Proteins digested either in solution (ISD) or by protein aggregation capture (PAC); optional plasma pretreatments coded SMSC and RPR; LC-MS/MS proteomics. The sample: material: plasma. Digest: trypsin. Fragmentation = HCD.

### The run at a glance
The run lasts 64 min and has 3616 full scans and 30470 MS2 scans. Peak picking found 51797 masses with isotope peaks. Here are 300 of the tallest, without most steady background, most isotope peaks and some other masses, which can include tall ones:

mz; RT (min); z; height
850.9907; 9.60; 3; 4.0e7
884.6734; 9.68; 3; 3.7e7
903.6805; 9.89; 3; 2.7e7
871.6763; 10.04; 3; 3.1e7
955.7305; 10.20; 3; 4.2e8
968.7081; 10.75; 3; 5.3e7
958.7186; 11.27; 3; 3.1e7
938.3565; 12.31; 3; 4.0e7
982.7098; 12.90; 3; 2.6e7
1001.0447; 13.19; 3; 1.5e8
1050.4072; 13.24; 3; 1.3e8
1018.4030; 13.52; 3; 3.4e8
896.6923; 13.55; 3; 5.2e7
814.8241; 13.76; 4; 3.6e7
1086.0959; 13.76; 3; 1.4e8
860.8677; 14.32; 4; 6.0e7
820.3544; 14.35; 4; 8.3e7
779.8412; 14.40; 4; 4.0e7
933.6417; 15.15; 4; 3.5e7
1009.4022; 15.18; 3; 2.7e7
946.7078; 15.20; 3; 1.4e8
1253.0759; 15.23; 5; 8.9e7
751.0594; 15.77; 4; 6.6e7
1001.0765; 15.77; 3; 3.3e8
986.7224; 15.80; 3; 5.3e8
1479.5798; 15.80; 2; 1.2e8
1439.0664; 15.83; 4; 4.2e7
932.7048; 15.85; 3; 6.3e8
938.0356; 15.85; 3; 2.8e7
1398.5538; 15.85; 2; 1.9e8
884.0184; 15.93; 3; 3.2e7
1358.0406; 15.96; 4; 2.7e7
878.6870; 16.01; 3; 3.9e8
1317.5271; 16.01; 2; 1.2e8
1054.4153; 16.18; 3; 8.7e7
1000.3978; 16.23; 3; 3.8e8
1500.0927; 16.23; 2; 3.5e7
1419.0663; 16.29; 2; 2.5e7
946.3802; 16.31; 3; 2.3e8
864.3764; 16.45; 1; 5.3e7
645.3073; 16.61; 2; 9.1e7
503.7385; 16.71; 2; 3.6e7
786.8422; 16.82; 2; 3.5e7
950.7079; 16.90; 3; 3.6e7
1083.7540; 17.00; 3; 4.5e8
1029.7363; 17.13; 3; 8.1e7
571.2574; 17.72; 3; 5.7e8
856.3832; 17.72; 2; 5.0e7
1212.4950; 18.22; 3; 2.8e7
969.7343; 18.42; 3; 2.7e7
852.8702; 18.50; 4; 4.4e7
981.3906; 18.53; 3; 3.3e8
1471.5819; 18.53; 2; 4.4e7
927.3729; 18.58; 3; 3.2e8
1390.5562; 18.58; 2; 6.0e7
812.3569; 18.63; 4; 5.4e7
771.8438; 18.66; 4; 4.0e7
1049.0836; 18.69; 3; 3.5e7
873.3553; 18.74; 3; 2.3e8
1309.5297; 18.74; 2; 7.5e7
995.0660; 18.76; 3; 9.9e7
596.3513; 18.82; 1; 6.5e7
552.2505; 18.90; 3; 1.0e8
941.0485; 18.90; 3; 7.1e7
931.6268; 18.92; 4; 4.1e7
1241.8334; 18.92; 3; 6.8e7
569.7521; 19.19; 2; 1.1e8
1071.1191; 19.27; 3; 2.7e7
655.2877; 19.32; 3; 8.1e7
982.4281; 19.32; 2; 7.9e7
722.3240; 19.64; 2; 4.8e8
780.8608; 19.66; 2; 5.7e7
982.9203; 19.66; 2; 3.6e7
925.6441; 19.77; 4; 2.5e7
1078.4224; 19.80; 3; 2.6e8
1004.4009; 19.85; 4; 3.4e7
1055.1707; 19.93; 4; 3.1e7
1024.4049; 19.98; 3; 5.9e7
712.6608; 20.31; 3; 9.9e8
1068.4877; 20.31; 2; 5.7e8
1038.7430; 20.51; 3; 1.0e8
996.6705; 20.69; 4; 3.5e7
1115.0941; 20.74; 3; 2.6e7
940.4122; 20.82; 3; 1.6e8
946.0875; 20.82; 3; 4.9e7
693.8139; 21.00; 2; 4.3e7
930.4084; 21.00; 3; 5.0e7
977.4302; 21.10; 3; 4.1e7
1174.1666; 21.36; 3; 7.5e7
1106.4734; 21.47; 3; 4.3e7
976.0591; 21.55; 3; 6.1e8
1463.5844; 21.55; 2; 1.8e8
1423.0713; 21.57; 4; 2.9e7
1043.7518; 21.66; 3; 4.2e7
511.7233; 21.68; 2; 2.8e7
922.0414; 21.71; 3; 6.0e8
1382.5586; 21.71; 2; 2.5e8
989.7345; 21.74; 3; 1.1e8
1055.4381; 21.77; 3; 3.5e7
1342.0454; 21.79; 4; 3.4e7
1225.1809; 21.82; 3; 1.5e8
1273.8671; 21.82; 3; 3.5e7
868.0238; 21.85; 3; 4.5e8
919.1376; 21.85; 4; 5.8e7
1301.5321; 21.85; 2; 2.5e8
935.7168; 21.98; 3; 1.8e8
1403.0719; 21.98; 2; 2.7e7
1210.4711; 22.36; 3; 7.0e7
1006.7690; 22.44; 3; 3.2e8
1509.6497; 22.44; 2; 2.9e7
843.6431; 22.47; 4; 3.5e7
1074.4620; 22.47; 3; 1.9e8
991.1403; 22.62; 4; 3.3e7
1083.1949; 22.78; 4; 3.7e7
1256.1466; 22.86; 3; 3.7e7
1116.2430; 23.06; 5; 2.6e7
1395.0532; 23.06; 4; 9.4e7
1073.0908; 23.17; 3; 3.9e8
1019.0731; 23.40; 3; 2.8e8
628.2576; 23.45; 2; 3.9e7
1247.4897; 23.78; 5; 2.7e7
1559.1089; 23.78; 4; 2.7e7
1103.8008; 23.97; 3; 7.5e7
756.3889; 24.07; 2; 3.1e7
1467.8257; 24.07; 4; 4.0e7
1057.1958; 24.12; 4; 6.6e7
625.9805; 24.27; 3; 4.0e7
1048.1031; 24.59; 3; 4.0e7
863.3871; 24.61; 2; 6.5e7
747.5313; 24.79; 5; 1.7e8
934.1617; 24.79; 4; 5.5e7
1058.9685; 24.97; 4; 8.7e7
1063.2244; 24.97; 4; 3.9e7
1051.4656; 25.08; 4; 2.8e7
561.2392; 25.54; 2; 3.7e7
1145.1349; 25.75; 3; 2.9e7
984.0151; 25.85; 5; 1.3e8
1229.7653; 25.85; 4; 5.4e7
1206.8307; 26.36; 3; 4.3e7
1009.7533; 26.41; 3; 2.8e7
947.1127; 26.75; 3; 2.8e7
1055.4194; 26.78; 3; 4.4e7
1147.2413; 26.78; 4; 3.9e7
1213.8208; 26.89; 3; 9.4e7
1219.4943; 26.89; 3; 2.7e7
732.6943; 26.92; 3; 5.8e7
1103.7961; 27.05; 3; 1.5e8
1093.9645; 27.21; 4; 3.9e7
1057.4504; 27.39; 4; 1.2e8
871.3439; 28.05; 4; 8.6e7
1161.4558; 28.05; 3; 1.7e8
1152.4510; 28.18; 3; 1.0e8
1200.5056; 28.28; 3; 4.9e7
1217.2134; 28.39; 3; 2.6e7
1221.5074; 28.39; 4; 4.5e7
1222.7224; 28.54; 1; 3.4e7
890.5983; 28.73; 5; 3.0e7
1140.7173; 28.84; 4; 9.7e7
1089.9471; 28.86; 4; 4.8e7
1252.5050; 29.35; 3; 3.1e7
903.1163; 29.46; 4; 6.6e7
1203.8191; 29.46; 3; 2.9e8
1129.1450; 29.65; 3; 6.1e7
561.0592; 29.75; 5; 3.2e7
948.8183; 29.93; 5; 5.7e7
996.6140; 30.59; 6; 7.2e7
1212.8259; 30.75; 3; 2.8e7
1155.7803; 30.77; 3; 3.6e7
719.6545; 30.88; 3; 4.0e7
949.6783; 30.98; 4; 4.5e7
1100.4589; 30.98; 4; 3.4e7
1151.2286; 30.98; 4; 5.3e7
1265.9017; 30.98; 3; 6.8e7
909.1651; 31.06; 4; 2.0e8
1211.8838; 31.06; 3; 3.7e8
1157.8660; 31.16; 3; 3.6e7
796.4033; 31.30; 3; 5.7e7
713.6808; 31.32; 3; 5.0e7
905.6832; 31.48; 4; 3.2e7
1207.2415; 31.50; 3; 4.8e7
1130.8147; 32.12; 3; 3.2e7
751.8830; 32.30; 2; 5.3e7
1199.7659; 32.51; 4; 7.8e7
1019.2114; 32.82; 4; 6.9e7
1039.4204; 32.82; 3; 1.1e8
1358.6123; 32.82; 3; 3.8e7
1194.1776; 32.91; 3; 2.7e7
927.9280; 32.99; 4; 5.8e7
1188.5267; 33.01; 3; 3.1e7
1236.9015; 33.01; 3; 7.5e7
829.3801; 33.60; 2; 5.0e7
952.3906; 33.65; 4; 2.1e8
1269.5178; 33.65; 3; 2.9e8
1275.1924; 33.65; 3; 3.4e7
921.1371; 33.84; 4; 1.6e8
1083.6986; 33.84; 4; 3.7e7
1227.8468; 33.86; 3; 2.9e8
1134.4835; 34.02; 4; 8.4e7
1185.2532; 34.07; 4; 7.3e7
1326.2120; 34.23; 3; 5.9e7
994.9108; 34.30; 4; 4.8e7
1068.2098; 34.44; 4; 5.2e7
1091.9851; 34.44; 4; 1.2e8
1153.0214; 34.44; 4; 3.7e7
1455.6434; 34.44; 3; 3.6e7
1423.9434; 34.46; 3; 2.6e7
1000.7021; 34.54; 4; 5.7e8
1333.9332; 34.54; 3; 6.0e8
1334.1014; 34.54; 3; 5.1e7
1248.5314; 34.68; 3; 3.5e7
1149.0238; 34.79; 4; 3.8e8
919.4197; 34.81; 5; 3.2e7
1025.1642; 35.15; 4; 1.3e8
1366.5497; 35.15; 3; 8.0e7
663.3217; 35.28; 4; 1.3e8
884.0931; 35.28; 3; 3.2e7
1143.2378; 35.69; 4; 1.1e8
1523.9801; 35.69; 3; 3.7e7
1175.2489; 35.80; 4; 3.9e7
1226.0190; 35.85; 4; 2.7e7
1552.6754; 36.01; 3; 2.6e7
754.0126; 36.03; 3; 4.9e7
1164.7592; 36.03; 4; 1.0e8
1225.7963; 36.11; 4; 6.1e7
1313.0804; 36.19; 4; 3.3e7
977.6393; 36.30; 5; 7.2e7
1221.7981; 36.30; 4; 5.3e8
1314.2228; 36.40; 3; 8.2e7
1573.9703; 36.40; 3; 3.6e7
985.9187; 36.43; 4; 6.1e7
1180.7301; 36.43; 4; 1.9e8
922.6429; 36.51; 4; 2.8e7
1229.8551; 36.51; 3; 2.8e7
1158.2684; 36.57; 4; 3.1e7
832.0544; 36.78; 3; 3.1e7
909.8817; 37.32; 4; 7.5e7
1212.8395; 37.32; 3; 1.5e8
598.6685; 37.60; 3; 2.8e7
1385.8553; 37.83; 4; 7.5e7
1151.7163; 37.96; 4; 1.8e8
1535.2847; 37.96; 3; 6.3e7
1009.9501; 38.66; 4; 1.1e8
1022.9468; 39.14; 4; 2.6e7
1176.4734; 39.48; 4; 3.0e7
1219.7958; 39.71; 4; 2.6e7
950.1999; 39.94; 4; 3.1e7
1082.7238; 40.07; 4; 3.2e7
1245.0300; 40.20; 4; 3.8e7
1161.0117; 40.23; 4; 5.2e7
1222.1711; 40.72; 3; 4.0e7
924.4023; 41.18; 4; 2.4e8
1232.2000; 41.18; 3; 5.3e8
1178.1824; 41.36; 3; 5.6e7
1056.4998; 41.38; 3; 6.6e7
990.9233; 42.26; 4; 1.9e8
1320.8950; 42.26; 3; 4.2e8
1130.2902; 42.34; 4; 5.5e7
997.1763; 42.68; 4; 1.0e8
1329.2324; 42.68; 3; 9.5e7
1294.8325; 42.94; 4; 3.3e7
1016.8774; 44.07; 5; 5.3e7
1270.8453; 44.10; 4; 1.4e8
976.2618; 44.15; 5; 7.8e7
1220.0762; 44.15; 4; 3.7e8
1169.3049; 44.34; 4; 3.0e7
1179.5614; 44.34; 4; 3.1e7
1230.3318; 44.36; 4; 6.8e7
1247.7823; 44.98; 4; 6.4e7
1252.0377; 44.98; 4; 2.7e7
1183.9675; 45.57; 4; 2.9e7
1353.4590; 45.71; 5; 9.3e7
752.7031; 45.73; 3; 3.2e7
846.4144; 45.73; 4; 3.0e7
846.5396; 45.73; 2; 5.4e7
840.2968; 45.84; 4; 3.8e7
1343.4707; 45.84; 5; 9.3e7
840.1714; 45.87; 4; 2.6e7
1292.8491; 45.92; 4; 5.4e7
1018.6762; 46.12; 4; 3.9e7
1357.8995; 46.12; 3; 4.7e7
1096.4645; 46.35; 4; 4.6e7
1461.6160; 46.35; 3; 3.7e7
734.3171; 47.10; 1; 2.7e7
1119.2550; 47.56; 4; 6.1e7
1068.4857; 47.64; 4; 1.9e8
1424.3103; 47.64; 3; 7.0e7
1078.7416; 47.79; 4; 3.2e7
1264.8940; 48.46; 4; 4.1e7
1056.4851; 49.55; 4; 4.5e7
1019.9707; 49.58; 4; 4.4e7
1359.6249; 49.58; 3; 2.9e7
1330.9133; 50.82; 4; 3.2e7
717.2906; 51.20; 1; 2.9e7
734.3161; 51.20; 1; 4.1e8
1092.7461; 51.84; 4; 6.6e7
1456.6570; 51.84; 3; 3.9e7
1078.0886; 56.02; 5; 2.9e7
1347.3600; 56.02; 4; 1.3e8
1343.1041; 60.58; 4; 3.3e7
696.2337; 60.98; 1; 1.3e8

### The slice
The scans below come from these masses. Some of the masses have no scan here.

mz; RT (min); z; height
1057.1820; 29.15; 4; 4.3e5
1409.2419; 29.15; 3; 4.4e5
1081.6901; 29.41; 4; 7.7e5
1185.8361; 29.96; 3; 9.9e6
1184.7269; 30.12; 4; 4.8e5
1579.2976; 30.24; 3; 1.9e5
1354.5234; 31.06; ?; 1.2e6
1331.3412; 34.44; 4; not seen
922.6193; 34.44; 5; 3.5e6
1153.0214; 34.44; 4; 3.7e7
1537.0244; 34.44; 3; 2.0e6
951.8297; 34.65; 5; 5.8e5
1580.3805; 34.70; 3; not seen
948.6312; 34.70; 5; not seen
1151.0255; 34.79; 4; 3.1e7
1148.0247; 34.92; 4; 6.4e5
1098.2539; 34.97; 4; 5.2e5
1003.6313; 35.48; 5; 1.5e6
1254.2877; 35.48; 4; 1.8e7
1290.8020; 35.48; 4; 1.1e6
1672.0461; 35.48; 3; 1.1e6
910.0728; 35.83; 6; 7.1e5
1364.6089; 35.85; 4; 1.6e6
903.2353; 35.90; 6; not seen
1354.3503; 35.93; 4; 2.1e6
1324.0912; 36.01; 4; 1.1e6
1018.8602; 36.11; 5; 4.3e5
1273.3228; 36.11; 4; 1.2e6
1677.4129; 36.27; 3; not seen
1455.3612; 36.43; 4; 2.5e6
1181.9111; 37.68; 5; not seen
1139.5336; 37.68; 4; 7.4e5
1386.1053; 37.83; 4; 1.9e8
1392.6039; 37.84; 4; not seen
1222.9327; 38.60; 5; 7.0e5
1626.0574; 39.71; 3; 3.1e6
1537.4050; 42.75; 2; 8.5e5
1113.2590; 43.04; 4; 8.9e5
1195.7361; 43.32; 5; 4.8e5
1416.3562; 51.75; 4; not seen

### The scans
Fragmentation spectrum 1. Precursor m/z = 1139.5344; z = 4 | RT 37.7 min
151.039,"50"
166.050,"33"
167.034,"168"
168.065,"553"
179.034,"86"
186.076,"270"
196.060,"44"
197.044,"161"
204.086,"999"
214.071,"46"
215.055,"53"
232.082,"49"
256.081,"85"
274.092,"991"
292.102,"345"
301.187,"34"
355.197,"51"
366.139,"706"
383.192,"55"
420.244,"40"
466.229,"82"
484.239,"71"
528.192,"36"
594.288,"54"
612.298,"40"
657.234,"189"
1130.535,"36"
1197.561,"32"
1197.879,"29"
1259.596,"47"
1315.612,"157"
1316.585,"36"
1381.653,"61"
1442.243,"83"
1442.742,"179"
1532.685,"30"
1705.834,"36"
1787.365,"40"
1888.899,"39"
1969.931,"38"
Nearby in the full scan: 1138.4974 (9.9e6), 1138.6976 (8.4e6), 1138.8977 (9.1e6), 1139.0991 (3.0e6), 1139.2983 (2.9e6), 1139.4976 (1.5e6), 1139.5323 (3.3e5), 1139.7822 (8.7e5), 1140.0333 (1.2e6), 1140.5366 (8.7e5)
ID: unidentified

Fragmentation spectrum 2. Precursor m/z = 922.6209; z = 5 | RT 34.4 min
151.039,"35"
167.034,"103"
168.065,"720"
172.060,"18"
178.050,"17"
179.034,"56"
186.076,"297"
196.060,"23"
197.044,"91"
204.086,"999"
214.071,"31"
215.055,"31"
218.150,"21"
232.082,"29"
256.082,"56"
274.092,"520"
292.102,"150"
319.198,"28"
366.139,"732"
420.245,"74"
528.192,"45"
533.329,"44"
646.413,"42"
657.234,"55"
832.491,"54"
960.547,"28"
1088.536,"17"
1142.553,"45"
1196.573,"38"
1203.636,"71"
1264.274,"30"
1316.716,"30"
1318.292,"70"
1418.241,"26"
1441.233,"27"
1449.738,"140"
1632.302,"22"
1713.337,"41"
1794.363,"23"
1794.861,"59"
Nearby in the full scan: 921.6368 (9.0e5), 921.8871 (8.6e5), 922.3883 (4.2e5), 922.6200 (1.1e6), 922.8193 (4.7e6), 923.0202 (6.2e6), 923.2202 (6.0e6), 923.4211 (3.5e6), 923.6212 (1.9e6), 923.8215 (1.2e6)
ID: M[+15.9949]VSHHN[+1913.6770]LTTGATLINEQWLLTTAK
Conf.: good, 90%
Also possible: n/a
Fragment assignments: oxonium HexNAc = 204.086, oxonium HexHexNAc = 366.139, oxonium HexNAc-2H2O = 168.065, oxonium NeuAc-H2O = 274.092, oxonium HexNAc-H2O = 186.076, oxonium NeuAc = 292.102, Y1^2 = 1449.738, y4 = 420.245, y10 = 1203.636, Y5^2 13C = 1794.861, oxonium HexHexNAcNeuAc = 657.234, y7 = 832.491, Y4^3 = 1142.553, oxonium Hex2HexNAc = 528.192, y5 = 533.329, y6 = 646.413, Y4^2 = 1713.337, Y5^3 = 1196.573, y11 = 1316.716, y3 = 319.198, y8 = 960.547, Y5^2 = 1794.363, Y3^2 = 1632.302, y2 = 218.150, Y3^3 = 1088.536

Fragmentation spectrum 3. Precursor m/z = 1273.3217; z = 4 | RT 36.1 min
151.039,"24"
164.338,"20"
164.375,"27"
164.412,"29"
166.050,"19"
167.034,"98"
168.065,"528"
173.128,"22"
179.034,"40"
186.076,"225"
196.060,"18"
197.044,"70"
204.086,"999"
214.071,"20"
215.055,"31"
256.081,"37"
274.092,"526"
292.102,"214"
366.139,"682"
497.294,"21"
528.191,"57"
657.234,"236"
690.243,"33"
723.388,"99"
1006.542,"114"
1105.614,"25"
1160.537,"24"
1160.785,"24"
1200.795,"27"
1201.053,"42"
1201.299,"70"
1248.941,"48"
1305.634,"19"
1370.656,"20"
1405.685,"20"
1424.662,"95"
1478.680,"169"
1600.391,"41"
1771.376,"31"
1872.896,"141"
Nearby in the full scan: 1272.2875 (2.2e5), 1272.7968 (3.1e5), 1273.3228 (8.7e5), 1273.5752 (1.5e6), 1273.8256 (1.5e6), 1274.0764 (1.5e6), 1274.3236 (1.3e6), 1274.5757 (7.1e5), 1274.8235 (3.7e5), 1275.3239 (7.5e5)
ID: no reliable match

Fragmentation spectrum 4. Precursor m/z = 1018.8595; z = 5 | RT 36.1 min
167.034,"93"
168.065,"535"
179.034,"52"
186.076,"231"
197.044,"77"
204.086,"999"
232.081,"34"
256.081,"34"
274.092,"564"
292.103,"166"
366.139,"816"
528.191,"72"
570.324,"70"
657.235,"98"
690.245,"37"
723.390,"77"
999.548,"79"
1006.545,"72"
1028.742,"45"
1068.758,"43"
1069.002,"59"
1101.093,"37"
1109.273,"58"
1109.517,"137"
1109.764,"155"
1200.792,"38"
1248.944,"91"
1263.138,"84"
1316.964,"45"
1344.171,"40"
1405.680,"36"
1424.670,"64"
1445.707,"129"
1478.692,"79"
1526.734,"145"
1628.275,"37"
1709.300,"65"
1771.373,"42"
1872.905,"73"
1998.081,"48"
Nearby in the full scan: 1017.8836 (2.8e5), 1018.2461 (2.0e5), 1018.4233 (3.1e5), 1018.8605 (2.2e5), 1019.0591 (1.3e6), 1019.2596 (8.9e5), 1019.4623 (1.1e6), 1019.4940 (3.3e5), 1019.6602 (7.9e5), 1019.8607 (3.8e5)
ID: unassigned

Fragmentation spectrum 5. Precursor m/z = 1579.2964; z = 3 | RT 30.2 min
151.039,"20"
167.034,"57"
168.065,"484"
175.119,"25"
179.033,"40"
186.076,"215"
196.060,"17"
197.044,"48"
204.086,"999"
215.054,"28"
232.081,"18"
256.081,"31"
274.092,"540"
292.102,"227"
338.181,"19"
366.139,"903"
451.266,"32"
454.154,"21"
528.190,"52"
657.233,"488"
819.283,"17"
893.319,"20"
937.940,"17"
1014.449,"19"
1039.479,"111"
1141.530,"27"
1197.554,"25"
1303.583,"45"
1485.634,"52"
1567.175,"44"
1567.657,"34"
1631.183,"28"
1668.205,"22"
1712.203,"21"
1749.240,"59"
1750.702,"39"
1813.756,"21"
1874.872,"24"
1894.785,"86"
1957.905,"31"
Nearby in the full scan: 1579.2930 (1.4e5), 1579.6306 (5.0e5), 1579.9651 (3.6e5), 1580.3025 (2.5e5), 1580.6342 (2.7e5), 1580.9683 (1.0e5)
ID: YNSQN[+2861.0001]QSNNQFVLYR
Conf.: good, 90%
Also possible: n/a
Fragment assignments: oxonium HexNAc = 204.086, oxonium HexHexNAc = 366.139, oxonium NeuAc-H2O = 274.092, oxonium HexHexNAcNeuAc = 657.233, oxonium HexNAc-2H2O = 168.065, oxonium NeuAc = 292.102, oxonium HexNAc-H2O = 186.076, Y1^2 = 1039.479, oxonium Hex2HexNAc = 528.190, y3 = 451.266, y1 = 175.119, Y0 = 1874.872, y2 = 338.181, Y0^2 = 937.940

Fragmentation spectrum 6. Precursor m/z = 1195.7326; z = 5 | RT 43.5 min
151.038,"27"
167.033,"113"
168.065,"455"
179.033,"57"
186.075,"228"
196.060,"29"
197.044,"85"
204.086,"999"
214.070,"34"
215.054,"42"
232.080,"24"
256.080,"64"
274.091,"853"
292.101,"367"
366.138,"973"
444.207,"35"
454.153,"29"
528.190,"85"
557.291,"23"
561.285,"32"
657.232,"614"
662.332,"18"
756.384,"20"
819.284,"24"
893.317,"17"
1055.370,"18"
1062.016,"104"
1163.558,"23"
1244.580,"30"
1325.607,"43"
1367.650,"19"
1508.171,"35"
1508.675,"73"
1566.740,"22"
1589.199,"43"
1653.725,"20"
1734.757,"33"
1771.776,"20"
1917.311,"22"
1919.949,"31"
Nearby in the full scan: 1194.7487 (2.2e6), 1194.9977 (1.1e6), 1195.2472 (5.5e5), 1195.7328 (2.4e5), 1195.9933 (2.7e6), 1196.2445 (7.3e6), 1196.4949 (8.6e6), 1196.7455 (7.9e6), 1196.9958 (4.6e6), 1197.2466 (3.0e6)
ID: unassigned

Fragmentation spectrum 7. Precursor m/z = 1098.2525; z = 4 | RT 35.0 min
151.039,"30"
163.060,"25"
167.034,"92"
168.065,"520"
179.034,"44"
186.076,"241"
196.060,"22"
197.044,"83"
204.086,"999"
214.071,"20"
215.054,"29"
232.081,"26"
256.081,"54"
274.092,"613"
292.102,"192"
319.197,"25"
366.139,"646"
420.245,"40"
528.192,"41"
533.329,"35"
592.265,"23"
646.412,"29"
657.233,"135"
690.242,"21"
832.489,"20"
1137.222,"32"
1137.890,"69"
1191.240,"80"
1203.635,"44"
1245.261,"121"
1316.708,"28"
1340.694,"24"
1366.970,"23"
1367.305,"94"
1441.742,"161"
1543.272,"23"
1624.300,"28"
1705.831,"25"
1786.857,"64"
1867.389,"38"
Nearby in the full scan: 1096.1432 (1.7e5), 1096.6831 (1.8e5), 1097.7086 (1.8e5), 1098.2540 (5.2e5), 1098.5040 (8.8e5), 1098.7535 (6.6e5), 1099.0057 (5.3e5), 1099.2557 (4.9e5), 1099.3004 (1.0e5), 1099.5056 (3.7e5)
ID: MVSHHN[+1710.5977]LTTGATLINEQWLLTTAK
Conf.: good, 90%
Also possible: n/a
Fragment assignments: oxonium HexNAc = 204.086, oxonium HexHexNAc = 366.139, oxonium NeuAc-H2O = 274.092, oxonium HexNAc-2H2O = 168.065, oxonium HexNAc-H2O = 186.076, oxonium NeuAc = 292.102, Y1^2 = 1441.742, oxonium HexHexNAcNeuAc = 657.233, Y5^3 = 1191.240, y10 = 1203.635, oxonium Hex2HexNAc = 528.192, y4 = 420.245, y5 = 533.329, Y4^3 = 1137.222, y6 = 646.412, Y3^2 = 1624.300, y11 = 1316.708, y3 = 319.197, Y2^2 = 1543.272, b5 = 592.265, y7 = 832.489

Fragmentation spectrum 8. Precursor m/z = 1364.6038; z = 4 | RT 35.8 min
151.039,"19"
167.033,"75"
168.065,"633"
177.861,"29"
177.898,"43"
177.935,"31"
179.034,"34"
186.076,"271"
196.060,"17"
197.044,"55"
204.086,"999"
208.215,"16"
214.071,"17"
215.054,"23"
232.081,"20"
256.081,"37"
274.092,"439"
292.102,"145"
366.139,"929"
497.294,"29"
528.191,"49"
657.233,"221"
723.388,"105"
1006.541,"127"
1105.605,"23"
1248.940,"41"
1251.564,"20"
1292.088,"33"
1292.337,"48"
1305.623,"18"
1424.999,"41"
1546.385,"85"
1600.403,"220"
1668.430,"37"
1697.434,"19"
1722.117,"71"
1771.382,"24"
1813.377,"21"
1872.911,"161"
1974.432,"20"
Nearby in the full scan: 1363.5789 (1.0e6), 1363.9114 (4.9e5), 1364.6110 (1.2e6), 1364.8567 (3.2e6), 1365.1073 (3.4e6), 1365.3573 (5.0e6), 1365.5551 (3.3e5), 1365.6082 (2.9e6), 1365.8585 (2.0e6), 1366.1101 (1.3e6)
ID: no reliable match

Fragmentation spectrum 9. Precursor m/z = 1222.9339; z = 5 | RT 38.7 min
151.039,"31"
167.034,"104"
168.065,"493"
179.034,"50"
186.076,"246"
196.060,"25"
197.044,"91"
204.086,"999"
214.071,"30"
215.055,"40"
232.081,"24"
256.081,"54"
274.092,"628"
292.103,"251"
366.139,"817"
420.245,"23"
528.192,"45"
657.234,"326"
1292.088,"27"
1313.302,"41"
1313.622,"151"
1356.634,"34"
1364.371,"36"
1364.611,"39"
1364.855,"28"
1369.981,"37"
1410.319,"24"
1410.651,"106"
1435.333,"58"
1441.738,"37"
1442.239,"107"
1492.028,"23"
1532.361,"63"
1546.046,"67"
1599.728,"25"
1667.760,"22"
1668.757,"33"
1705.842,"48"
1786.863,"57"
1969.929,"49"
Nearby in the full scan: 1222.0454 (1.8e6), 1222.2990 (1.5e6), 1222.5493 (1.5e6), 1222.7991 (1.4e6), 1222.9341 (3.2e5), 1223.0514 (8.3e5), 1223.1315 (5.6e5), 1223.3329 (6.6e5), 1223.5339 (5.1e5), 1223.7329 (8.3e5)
ID: unassigned

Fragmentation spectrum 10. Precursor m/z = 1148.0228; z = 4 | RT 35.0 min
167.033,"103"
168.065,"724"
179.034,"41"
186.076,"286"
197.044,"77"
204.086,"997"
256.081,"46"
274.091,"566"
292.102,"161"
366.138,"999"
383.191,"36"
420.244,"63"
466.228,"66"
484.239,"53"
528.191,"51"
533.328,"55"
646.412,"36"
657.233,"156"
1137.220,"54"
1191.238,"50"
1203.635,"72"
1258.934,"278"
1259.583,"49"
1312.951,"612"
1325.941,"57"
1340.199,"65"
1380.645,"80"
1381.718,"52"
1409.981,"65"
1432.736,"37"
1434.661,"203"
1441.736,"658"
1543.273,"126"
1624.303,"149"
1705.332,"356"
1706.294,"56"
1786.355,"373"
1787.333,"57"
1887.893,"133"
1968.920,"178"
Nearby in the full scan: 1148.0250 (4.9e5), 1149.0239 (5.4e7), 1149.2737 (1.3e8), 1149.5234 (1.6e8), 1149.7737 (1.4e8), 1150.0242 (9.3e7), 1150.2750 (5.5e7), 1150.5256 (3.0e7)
ID: no confident match

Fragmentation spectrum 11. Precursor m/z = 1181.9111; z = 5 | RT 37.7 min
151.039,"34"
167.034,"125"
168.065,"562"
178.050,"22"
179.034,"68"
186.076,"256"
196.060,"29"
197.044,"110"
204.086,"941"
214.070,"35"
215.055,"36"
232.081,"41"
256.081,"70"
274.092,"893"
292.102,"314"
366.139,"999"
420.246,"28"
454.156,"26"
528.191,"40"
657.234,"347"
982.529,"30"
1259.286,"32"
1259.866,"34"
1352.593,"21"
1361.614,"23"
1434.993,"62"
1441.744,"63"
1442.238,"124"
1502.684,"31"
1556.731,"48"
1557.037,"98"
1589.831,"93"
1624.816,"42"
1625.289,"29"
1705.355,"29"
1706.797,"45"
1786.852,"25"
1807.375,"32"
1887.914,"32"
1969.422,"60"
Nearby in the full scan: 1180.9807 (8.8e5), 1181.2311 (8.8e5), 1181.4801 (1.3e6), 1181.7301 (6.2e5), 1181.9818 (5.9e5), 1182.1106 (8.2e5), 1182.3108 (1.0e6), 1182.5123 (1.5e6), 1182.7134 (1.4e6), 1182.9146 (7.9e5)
ID: no reliable match

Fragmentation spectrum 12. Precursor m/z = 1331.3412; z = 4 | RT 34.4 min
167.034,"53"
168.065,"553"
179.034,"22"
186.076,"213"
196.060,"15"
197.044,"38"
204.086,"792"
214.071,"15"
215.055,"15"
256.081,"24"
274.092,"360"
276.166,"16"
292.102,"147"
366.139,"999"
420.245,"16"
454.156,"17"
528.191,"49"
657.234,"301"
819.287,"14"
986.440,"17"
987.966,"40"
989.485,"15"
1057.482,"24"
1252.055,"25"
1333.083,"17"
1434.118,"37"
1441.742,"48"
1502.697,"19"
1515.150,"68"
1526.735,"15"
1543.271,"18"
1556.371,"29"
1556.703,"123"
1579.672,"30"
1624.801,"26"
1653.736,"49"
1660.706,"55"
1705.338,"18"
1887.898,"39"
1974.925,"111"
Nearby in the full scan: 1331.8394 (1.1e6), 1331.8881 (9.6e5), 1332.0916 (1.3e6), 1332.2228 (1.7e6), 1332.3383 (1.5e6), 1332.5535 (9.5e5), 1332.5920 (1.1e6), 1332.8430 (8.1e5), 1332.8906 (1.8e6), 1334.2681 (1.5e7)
ID: unidentified

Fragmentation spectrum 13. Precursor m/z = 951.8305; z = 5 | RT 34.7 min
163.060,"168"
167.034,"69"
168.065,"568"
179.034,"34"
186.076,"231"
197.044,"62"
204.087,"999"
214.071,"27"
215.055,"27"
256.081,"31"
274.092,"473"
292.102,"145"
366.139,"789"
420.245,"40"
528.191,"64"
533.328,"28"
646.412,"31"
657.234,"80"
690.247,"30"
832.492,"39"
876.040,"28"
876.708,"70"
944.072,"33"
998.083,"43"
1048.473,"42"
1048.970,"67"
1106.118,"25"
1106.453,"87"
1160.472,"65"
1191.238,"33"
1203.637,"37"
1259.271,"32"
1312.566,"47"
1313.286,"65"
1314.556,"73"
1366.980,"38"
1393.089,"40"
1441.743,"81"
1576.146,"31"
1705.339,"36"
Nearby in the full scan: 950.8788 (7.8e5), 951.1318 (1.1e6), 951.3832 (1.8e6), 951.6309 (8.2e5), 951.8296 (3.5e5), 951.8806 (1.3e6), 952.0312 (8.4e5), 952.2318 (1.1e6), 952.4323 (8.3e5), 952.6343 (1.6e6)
ID: none found

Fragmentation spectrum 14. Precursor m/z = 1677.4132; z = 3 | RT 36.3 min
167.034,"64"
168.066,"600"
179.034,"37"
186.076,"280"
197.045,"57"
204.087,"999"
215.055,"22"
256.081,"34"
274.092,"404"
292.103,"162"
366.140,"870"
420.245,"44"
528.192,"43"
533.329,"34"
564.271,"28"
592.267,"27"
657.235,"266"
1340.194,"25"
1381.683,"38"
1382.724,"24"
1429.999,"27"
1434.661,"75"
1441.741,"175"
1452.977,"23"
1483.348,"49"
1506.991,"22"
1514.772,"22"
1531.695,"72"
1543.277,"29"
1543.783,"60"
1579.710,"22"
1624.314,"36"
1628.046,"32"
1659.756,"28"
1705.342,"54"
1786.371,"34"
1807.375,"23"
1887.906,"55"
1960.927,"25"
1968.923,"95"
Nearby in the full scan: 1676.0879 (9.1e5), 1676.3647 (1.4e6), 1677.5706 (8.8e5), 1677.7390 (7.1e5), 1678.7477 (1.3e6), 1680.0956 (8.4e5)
ID: unassigned

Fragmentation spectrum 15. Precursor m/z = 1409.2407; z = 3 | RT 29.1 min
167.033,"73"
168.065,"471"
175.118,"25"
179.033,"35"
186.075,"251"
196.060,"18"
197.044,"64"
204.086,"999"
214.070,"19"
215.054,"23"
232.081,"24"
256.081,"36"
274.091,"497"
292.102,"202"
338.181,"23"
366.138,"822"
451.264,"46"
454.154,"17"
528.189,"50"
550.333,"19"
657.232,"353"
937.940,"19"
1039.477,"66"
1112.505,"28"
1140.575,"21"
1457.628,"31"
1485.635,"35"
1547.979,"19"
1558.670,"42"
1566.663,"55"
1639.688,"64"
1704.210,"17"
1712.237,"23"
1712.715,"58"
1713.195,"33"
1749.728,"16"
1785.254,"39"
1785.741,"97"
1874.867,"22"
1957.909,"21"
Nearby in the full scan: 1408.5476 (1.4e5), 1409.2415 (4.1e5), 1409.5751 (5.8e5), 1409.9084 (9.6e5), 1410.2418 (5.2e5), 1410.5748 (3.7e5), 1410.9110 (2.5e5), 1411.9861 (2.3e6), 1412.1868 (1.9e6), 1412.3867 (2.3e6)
ID: YNSQN[+2350.8304]QSNNQFVLYR
Conf.: good, 90%
Also possible: n/a
Fragment assignments: oxonium HexNAc = 204.086, oxonium HexHexNAc = 366.138, oxonium NeuAc-H2O = 274.091, oxonium HexNAc-2H2O = 168.065, oxonium HexHexNAcNeuAc = 657.232, oxonium HexNAc-H2O = 186.075, oxonium NeuAc = 292.102, Y1^2 = 1039.477, oxonium Hex2HexNAc = 528.189, y3 = 451.264, Y1+Fuc^2 = 1112.505, y1 = 175.118, y2 = 338.181, Y0 = 1874.867, y9 = 1140.575, y4 = 550.333, Y0^2 = 937.940

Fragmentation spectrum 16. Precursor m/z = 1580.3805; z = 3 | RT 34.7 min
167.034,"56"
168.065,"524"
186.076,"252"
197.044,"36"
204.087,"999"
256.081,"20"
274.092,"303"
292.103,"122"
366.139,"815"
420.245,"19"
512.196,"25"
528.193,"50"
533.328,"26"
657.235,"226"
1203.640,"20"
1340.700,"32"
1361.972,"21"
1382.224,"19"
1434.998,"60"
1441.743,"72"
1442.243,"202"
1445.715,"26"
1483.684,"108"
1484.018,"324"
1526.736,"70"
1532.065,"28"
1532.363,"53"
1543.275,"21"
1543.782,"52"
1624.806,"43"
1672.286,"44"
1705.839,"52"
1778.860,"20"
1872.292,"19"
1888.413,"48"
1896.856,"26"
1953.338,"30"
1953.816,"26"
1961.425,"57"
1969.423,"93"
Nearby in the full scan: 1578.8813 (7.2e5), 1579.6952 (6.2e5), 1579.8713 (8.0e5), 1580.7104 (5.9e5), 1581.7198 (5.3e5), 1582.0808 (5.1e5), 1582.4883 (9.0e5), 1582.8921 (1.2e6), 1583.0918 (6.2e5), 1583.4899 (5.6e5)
ID: unidentified

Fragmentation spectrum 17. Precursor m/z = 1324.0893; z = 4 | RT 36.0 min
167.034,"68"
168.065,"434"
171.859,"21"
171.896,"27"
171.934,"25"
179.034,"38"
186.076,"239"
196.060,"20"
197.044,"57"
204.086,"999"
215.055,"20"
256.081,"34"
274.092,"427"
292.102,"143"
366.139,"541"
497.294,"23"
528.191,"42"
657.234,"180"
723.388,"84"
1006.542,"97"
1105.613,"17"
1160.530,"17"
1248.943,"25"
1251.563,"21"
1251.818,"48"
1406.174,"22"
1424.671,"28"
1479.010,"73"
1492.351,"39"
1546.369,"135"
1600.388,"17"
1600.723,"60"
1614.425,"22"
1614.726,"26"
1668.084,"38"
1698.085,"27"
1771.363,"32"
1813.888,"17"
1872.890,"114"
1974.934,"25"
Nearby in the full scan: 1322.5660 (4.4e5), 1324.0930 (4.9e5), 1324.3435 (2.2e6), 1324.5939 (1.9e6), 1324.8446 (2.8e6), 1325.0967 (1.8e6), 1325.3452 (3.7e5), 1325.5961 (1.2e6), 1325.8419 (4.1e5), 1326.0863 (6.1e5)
ID: no peptide assigned

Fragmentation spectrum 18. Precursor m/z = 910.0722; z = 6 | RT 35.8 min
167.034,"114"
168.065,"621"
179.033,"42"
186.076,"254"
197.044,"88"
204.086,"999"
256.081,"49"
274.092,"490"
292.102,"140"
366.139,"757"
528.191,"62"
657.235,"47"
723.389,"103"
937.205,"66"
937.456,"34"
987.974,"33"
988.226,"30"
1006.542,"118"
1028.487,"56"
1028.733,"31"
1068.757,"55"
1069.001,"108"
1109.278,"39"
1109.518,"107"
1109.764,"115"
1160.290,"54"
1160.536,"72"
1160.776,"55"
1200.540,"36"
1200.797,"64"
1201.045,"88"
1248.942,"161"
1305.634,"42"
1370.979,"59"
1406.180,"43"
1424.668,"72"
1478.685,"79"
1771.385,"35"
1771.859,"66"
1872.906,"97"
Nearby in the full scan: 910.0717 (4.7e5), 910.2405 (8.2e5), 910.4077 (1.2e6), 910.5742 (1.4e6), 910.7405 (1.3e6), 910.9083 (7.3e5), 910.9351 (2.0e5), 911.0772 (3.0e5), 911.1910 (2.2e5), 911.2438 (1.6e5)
ID: unidentified

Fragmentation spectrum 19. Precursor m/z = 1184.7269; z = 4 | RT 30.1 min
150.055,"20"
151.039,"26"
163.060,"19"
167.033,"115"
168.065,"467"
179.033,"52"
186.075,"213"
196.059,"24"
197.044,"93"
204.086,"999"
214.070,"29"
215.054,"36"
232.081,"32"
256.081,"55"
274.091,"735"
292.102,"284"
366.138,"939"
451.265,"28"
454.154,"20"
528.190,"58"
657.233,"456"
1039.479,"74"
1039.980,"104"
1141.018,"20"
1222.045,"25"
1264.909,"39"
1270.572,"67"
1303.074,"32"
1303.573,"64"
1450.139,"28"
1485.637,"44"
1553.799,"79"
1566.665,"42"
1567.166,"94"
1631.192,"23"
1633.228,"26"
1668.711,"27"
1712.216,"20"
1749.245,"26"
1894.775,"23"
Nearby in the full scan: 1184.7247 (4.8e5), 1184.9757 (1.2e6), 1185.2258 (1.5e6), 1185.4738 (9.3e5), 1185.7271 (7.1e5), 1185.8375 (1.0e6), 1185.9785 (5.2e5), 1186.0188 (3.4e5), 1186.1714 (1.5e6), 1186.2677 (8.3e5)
ID: unassigned

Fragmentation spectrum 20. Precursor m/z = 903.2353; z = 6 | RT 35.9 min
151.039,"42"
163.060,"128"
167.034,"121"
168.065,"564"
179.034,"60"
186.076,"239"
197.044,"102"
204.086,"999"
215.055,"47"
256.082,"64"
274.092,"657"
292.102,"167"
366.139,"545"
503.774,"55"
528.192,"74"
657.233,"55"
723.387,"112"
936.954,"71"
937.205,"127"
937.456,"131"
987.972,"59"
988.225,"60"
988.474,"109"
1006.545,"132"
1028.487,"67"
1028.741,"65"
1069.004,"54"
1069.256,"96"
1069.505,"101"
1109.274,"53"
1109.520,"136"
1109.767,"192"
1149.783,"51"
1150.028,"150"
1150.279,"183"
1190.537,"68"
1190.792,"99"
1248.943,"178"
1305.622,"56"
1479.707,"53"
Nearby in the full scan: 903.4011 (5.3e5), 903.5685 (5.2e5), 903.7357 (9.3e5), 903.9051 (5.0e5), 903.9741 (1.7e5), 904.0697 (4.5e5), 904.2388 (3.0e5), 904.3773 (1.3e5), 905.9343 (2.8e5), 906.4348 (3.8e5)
ID: none found

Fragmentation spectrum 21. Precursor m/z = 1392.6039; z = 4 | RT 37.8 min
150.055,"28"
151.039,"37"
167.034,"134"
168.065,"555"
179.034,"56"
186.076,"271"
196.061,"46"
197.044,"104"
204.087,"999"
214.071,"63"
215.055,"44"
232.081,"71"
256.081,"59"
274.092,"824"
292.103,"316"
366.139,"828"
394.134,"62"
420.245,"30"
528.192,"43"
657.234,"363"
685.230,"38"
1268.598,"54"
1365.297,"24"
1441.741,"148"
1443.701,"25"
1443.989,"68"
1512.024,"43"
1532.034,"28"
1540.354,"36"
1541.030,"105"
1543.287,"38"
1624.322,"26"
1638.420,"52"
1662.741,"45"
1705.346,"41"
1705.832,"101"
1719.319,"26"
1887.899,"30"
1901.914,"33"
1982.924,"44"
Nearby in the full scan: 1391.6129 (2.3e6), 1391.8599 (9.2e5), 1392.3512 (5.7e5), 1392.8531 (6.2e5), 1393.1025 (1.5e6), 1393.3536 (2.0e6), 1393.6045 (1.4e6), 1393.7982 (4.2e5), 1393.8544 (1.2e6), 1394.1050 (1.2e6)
ID: not identified

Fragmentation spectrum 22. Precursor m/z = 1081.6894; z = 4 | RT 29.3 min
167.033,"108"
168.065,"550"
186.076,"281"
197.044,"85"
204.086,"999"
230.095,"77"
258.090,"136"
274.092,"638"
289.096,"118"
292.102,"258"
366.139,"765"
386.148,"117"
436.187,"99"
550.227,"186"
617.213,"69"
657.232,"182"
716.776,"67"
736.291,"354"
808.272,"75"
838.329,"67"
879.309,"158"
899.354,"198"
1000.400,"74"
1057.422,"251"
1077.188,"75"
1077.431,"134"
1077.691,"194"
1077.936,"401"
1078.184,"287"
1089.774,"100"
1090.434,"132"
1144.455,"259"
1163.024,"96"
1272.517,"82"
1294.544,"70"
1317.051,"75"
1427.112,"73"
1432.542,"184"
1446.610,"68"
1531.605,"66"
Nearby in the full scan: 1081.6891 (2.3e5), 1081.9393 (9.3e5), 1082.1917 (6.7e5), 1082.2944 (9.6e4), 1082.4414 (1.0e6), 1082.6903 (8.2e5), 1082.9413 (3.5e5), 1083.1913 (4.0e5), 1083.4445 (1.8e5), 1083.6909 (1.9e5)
ID: FDPC[+57.0215]QC[+57.0215]APC[+57.0215]PNNGRPTLSGTEC[+57.0215]LC[+57.0215]VC[+57.0215]QSGTYGENC[+57.0215]EK
Conf.: good, 90%
Also possible: n/a
Fragment assignments: parent-NH3^4 13C2 = 1077.936, y6 = 736.291, parent-NH3^4 13C3 = 1078.184, y10 = 1144.455, y9 = 1057.422, y7 = 899.354, parent-NH3^4 13C = 1077.691, y4 = 550.227, y12 = 1432.542, b7 = 879.309, parent-NH3^4 = 1077.431, int(PC[+57.0215]Q) = 386.148, y3 = 436.187, y11 = 1272.517, parent-H2O^4 = 1077.188, b23^2 = 1317.051, b6 = 808.272, y8 = 1000.400, int(PC[+57.0215]QC[+57.0215]A) = 617.213, b25^2 = 1446.610, y12^2 = 716.776, y13 = 1531.605

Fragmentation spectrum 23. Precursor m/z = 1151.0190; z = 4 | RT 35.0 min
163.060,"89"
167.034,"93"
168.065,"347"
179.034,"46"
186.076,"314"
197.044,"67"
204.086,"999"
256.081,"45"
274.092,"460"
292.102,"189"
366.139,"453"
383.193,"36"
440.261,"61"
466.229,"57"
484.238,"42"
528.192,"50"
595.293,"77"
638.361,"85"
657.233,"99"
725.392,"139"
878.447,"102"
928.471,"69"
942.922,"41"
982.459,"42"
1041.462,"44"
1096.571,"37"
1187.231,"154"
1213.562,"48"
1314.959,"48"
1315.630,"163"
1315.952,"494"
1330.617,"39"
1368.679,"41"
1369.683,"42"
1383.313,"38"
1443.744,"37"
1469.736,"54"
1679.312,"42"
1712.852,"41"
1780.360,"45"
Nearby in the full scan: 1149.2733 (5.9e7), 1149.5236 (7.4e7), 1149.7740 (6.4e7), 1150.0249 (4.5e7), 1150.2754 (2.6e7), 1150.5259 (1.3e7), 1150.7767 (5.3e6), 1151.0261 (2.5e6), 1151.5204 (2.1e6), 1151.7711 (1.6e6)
ID: no reliable match

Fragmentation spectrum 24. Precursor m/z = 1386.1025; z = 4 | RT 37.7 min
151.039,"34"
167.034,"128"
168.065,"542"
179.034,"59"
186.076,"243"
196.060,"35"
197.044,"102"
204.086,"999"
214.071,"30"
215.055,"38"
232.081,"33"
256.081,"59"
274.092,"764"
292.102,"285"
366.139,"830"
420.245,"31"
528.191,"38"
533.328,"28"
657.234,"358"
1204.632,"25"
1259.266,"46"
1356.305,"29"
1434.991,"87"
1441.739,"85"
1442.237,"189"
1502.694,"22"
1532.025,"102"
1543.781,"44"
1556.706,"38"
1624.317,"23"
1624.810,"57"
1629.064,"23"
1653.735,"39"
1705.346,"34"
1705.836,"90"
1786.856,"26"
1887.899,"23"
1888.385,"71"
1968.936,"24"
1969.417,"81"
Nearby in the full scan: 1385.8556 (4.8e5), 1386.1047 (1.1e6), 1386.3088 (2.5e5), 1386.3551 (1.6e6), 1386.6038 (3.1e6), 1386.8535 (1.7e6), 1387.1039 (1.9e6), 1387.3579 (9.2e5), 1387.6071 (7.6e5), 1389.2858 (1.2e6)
ID: no peptide assigned

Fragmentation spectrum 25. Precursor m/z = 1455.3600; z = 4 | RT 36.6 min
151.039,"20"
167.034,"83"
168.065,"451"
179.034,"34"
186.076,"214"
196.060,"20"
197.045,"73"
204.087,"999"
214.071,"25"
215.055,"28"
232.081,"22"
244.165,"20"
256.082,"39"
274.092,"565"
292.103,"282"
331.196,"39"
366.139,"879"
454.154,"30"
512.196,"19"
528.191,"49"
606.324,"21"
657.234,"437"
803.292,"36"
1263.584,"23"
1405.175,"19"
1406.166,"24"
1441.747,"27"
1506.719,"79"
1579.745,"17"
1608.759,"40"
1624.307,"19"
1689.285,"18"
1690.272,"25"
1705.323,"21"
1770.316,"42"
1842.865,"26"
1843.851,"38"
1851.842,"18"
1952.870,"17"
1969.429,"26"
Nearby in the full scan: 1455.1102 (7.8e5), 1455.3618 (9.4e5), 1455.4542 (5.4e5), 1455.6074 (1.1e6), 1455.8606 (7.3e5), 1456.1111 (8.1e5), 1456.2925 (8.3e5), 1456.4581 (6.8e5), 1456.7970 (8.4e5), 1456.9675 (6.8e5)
ID: unassigned

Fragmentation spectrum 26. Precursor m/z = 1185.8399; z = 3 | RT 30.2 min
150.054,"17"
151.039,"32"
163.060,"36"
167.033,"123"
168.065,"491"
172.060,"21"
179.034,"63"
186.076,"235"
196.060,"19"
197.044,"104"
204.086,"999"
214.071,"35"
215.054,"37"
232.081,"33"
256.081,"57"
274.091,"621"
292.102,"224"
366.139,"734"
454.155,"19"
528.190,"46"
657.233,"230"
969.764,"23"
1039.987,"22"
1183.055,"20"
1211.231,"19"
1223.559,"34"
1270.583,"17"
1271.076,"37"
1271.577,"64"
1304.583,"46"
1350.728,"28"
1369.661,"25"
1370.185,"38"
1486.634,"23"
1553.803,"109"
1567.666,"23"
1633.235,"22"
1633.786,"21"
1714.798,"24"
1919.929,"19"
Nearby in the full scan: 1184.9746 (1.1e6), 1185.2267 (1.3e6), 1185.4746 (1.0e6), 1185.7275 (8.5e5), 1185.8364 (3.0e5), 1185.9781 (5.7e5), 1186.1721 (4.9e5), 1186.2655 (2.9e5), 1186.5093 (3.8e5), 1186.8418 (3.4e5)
ID: none found

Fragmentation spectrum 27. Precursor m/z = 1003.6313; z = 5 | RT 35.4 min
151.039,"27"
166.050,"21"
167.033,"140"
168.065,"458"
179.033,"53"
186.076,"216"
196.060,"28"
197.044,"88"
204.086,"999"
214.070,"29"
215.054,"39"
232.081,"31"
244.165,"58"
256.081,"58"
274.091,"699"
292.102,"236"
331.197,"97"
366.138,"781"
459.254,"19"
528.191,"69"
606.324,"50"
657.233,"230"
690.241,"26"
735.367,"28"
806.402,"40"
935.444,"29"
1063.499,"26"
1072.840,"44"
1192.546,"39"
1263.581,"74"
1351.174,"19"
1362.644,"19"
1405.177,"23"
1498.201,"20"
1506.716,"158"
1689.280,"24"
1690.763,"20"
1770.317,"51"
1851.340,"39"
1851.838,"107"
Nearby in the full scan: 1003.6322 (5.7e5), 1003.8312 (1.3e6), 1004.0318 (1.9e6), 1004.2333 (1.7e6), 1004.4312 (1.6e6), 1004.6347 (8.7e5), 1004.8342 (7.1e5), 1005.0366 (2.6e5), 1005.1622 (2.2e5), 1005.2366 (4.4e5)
ID: LPTQN[+2204.7724]ITFQTESSVAEQEAEFQSPK
Conf.: good, 90%
Also possible: n/a
Fragment assignments: oxonium HexNAc = 204.086, oxonium HexHexNAc = 366.138, oxonium NeuAc-H2O = 274.091, oxonium HexNAc-2H2O = 168.065, oxonium NeuAc = 292.102, oxonium HexHexNAcNeuAc = 657.233, oxonium HexNAc-H2O = 186.076, Y1^2 = 1506.716, Y5^2 13C = 1851.838, y3 = 331.197, y11 = 1263.581, oxonium Hex2HexNAc = 528.191, y2 = 244.165, Y4^2 = 1770.317, y5 = 606.324, y7 = 806.402, y10 = 1192.546, Y5^2 = 1851.340, y8 = 935.444, y6 = 735.367, y9 = 1063.499, Y3^2 = 1689.280, Y0^2 = 1405.177, y4 = 459.254, y12 = 1362.644

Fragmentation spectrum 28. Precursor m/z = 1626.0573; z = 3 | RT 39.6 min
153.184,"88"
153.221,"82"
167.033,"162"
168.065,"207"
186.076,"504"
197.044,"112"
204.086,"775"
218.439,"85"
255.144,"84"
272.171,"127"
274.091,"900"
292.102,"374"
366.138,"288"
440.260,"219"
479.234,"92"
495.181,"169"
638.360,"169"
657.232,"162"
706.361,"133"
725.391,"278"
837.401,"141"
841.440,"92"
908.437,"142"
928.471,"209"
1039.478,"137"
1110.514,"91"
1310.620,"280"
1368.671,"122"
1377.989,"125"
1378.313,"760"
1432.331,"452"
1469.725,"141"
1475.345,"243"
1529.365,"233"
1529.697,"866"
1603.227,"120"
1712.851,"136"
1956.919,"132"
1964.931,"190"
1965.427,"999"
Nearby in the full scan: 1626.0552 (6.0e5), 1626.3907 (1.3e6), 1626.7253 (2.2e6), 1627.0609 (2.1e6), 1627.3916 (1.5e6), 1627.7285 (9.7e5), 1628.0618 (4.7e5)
ID: no reliable match

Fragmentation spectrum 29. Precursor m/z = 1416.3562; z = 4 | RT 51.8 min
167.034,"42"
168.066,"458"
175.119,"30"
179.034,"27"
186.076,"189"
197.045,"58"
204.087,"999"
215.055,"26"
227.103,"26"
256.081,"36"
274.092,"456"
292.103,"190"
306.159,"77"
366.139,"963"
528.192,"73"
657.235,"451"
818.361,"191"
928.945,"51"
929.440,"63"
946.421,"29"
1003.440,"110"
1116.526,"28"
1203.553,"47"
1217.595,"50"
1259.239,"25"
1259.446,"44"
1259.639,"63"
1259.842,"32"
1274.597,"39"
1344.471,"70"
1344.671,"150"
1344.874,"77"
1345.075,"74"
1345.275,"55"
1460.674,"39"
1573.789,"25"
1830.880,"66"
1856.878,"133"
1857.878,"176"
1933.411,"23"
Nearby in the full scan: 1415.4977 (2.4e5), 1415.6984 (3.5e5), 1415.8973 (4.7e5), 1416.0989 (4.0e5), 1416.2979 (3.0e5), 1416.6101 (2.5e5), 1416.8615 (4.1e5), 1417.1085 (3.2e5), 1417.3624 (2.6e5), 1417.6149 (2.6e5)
ID: no peptide assigned

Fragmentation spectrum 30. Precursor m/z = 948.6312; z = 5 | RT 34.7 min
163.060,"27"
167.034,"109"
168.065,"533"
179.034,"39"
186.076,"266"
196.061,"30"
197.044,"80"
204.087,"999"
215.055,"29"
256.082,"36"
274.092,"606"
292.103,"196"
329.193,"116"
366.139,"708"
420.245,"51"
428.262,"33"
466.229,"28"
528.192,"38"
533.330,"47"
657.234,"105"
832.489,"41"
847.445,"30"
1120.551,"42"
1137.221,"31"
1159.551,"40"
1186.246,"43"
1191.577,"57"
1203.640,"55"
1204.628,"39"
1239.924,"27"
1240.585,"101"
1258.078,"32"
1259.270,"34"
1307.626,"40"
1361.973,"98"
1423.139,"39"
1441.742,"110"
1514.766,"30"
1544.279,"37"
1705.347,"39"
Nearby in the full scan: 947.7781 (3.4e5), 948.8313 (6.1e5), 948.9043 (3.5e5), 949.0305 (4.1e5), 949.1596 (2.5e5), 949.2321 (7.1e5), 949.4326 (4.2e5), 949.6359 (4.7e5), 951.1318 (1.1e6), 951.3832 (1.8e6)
ID: not identified

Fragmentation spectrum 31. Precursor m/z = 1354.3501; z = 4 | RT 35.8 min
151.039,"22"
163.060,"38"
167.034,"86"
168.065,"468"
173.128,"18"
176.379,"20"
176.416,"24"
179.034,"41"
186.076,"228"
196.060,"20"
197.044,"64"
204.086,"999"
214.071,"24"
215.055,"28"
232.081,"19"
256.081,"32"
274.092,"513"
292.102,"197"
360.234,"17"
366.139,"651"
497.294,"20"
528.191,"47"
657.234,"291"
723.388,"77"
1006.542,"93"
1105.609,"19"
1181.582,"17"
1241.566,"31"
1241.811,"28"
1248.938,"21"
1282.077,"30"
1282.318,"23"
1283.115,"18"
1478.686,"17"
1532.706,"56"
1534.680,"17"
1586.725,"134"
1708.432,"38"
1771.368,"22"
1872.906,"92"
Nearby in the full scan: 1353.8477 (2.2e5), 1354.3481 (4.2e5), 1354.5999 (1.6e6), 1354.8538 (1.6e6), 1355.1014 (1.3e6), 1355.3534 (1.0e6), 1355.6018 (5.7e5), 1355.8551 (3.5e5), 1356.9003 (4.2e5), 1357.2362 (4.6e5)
ID: no reliable match

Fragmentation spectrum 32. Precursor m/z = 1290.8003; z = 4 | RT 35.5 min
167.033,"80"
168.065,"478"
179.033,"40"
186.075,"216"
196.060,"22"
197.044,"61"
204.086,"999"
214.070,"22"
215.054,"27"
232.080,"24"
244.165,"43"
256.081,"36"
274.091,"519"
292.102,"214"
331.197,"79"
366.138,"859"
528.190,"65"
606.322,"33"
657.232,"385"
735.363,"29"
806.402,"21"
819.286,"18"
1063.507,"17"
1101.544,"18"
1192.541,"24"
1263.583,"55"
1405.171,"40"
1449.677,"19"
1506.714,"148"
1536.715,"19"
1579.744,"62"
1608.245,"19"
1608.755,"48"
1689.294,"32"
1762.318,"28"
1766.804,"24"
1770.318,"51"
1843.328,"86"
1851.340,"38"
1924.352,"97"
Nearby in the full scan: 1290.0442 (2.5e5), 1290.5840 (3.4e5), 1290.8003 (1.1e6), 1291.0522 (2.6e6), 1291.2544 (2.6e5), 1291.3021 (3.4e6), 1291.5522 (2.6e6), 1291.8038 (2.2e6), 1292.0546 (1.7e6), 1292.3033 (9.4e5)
ID: LPTQN[+2350.8304]ITFQTESSVAEQEAEFQSPK
Conf.: good, 90%
Also possible: n/a
Fragment assignments: oxonium HexNAc = 204.086, oxonium HexHexNAc = 366.138, oxonium NeuAc-H2O = 274.091, oxonium HexNAc-2H2O = 168.065, oxonium HexHexNAcNeuAc = 657.232, oxonium HexNAc-H2O = 186.075, oxonium NeuAc = 292.102, Y1^2 = 1506.714, y3 = 331.197, oxonium Hex2HexNAc = 528.190, Y1+Fuc^2 = 1579.744, y11 = 1263.583, Y4^2 = 1770.318, Y2^2 13C = 1608.755, y2 = 244.165, Y0^2 = 1405.171, Y5^2 = 1851.340, y5 = 606.322, Y3^2 = 1689.294, y6 = 735.363, y10 = 1192.541, y16 = 1766.804, y7 = 806.402, y14 = 1536.715, Y2^2 = 1608.245, y13 = 1449.677, y9 = 1063.507

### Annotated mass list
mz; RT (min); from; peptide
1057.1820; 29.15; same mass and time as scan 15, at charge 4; YNSQN[+2350.8304]QSNNQFVLYR
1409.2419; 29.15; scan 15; YNSQN[+2350.8304]QSNNQFVLYR
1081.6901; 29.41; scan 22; FDPC[+57.0215]QC[+57.0215]APC[+57.0215]PNNGRPTLSGTEC[+57.0215]LC[+57.0215]VC[+57.0215]QSGTYGENC[+57.0215]EK
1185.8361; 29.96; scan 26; unlabelled
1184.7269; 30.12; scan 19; unlabelled
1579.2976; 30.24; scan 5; YNSQN[+2861.0001]QSNNQFVLYR
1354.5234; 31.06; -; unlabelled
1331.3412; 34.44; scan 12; unlabelled
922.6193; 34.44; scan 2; M[+15.9949]VSHHN[+1913.6770]LTTGATLINEQWLLTTAK
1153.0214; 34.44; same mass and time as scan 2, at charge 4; M[+15.9949]VSHHN[+1913.6770]LTTGATLINEQWLLTTAK
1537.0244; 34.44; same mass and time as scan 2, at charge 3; M[+15.9949]VSHHN[+1913.6770]LTTGATLINEQWLLTTAK
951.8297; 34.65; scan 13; unlabelled
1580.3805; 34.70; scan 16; unlabelled
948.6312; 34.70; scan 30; unlabelled
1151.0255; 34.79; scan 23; unlabelled
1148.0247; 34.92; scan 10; unlabelled
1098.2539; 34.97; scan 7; MVSHHN[+1710.5977]LTTGATLINEQWLLTTAK
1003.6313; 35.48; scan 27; LPTQN[+2204.7724]ITFQTESSVAEQEAEFQSPK
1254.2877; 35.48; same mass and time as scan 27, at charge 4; LPTQN[+2204.7724]ITFQTESSVAEQEAEFQSPK
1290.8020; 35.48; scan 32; LPTQN[+2350.8304]ITFQTESSVAEQEAEFQSPK
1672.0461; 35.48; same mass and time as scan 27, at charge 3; LPTQN[+2204.7724]ITFQTESSVAEQEAEFQSPK
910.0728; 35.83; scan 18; unlabelled
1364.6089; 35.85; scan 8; unlabelled
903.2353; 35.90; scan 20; unlabelled
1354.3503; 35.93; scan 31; unlabelled
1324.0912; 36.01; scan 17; unlabelled
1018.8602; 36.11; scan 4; unlabelled
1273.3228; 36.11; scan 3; unlabelled
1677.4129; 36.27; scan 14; unlabelled
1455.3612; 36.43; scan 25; unlabelled
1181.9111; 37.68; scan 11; unlabelled
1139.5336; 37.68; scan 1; unlabelled
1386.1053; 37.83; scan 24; unlabelled
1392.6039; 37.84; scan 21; unlabelled
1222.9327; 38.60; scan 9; unlabelled
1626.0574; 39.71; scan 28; unlabelled
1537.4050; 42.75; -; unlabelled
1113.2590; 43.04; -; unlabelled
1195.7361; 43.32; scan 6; unlabelled
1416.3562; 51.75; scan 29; unlabelled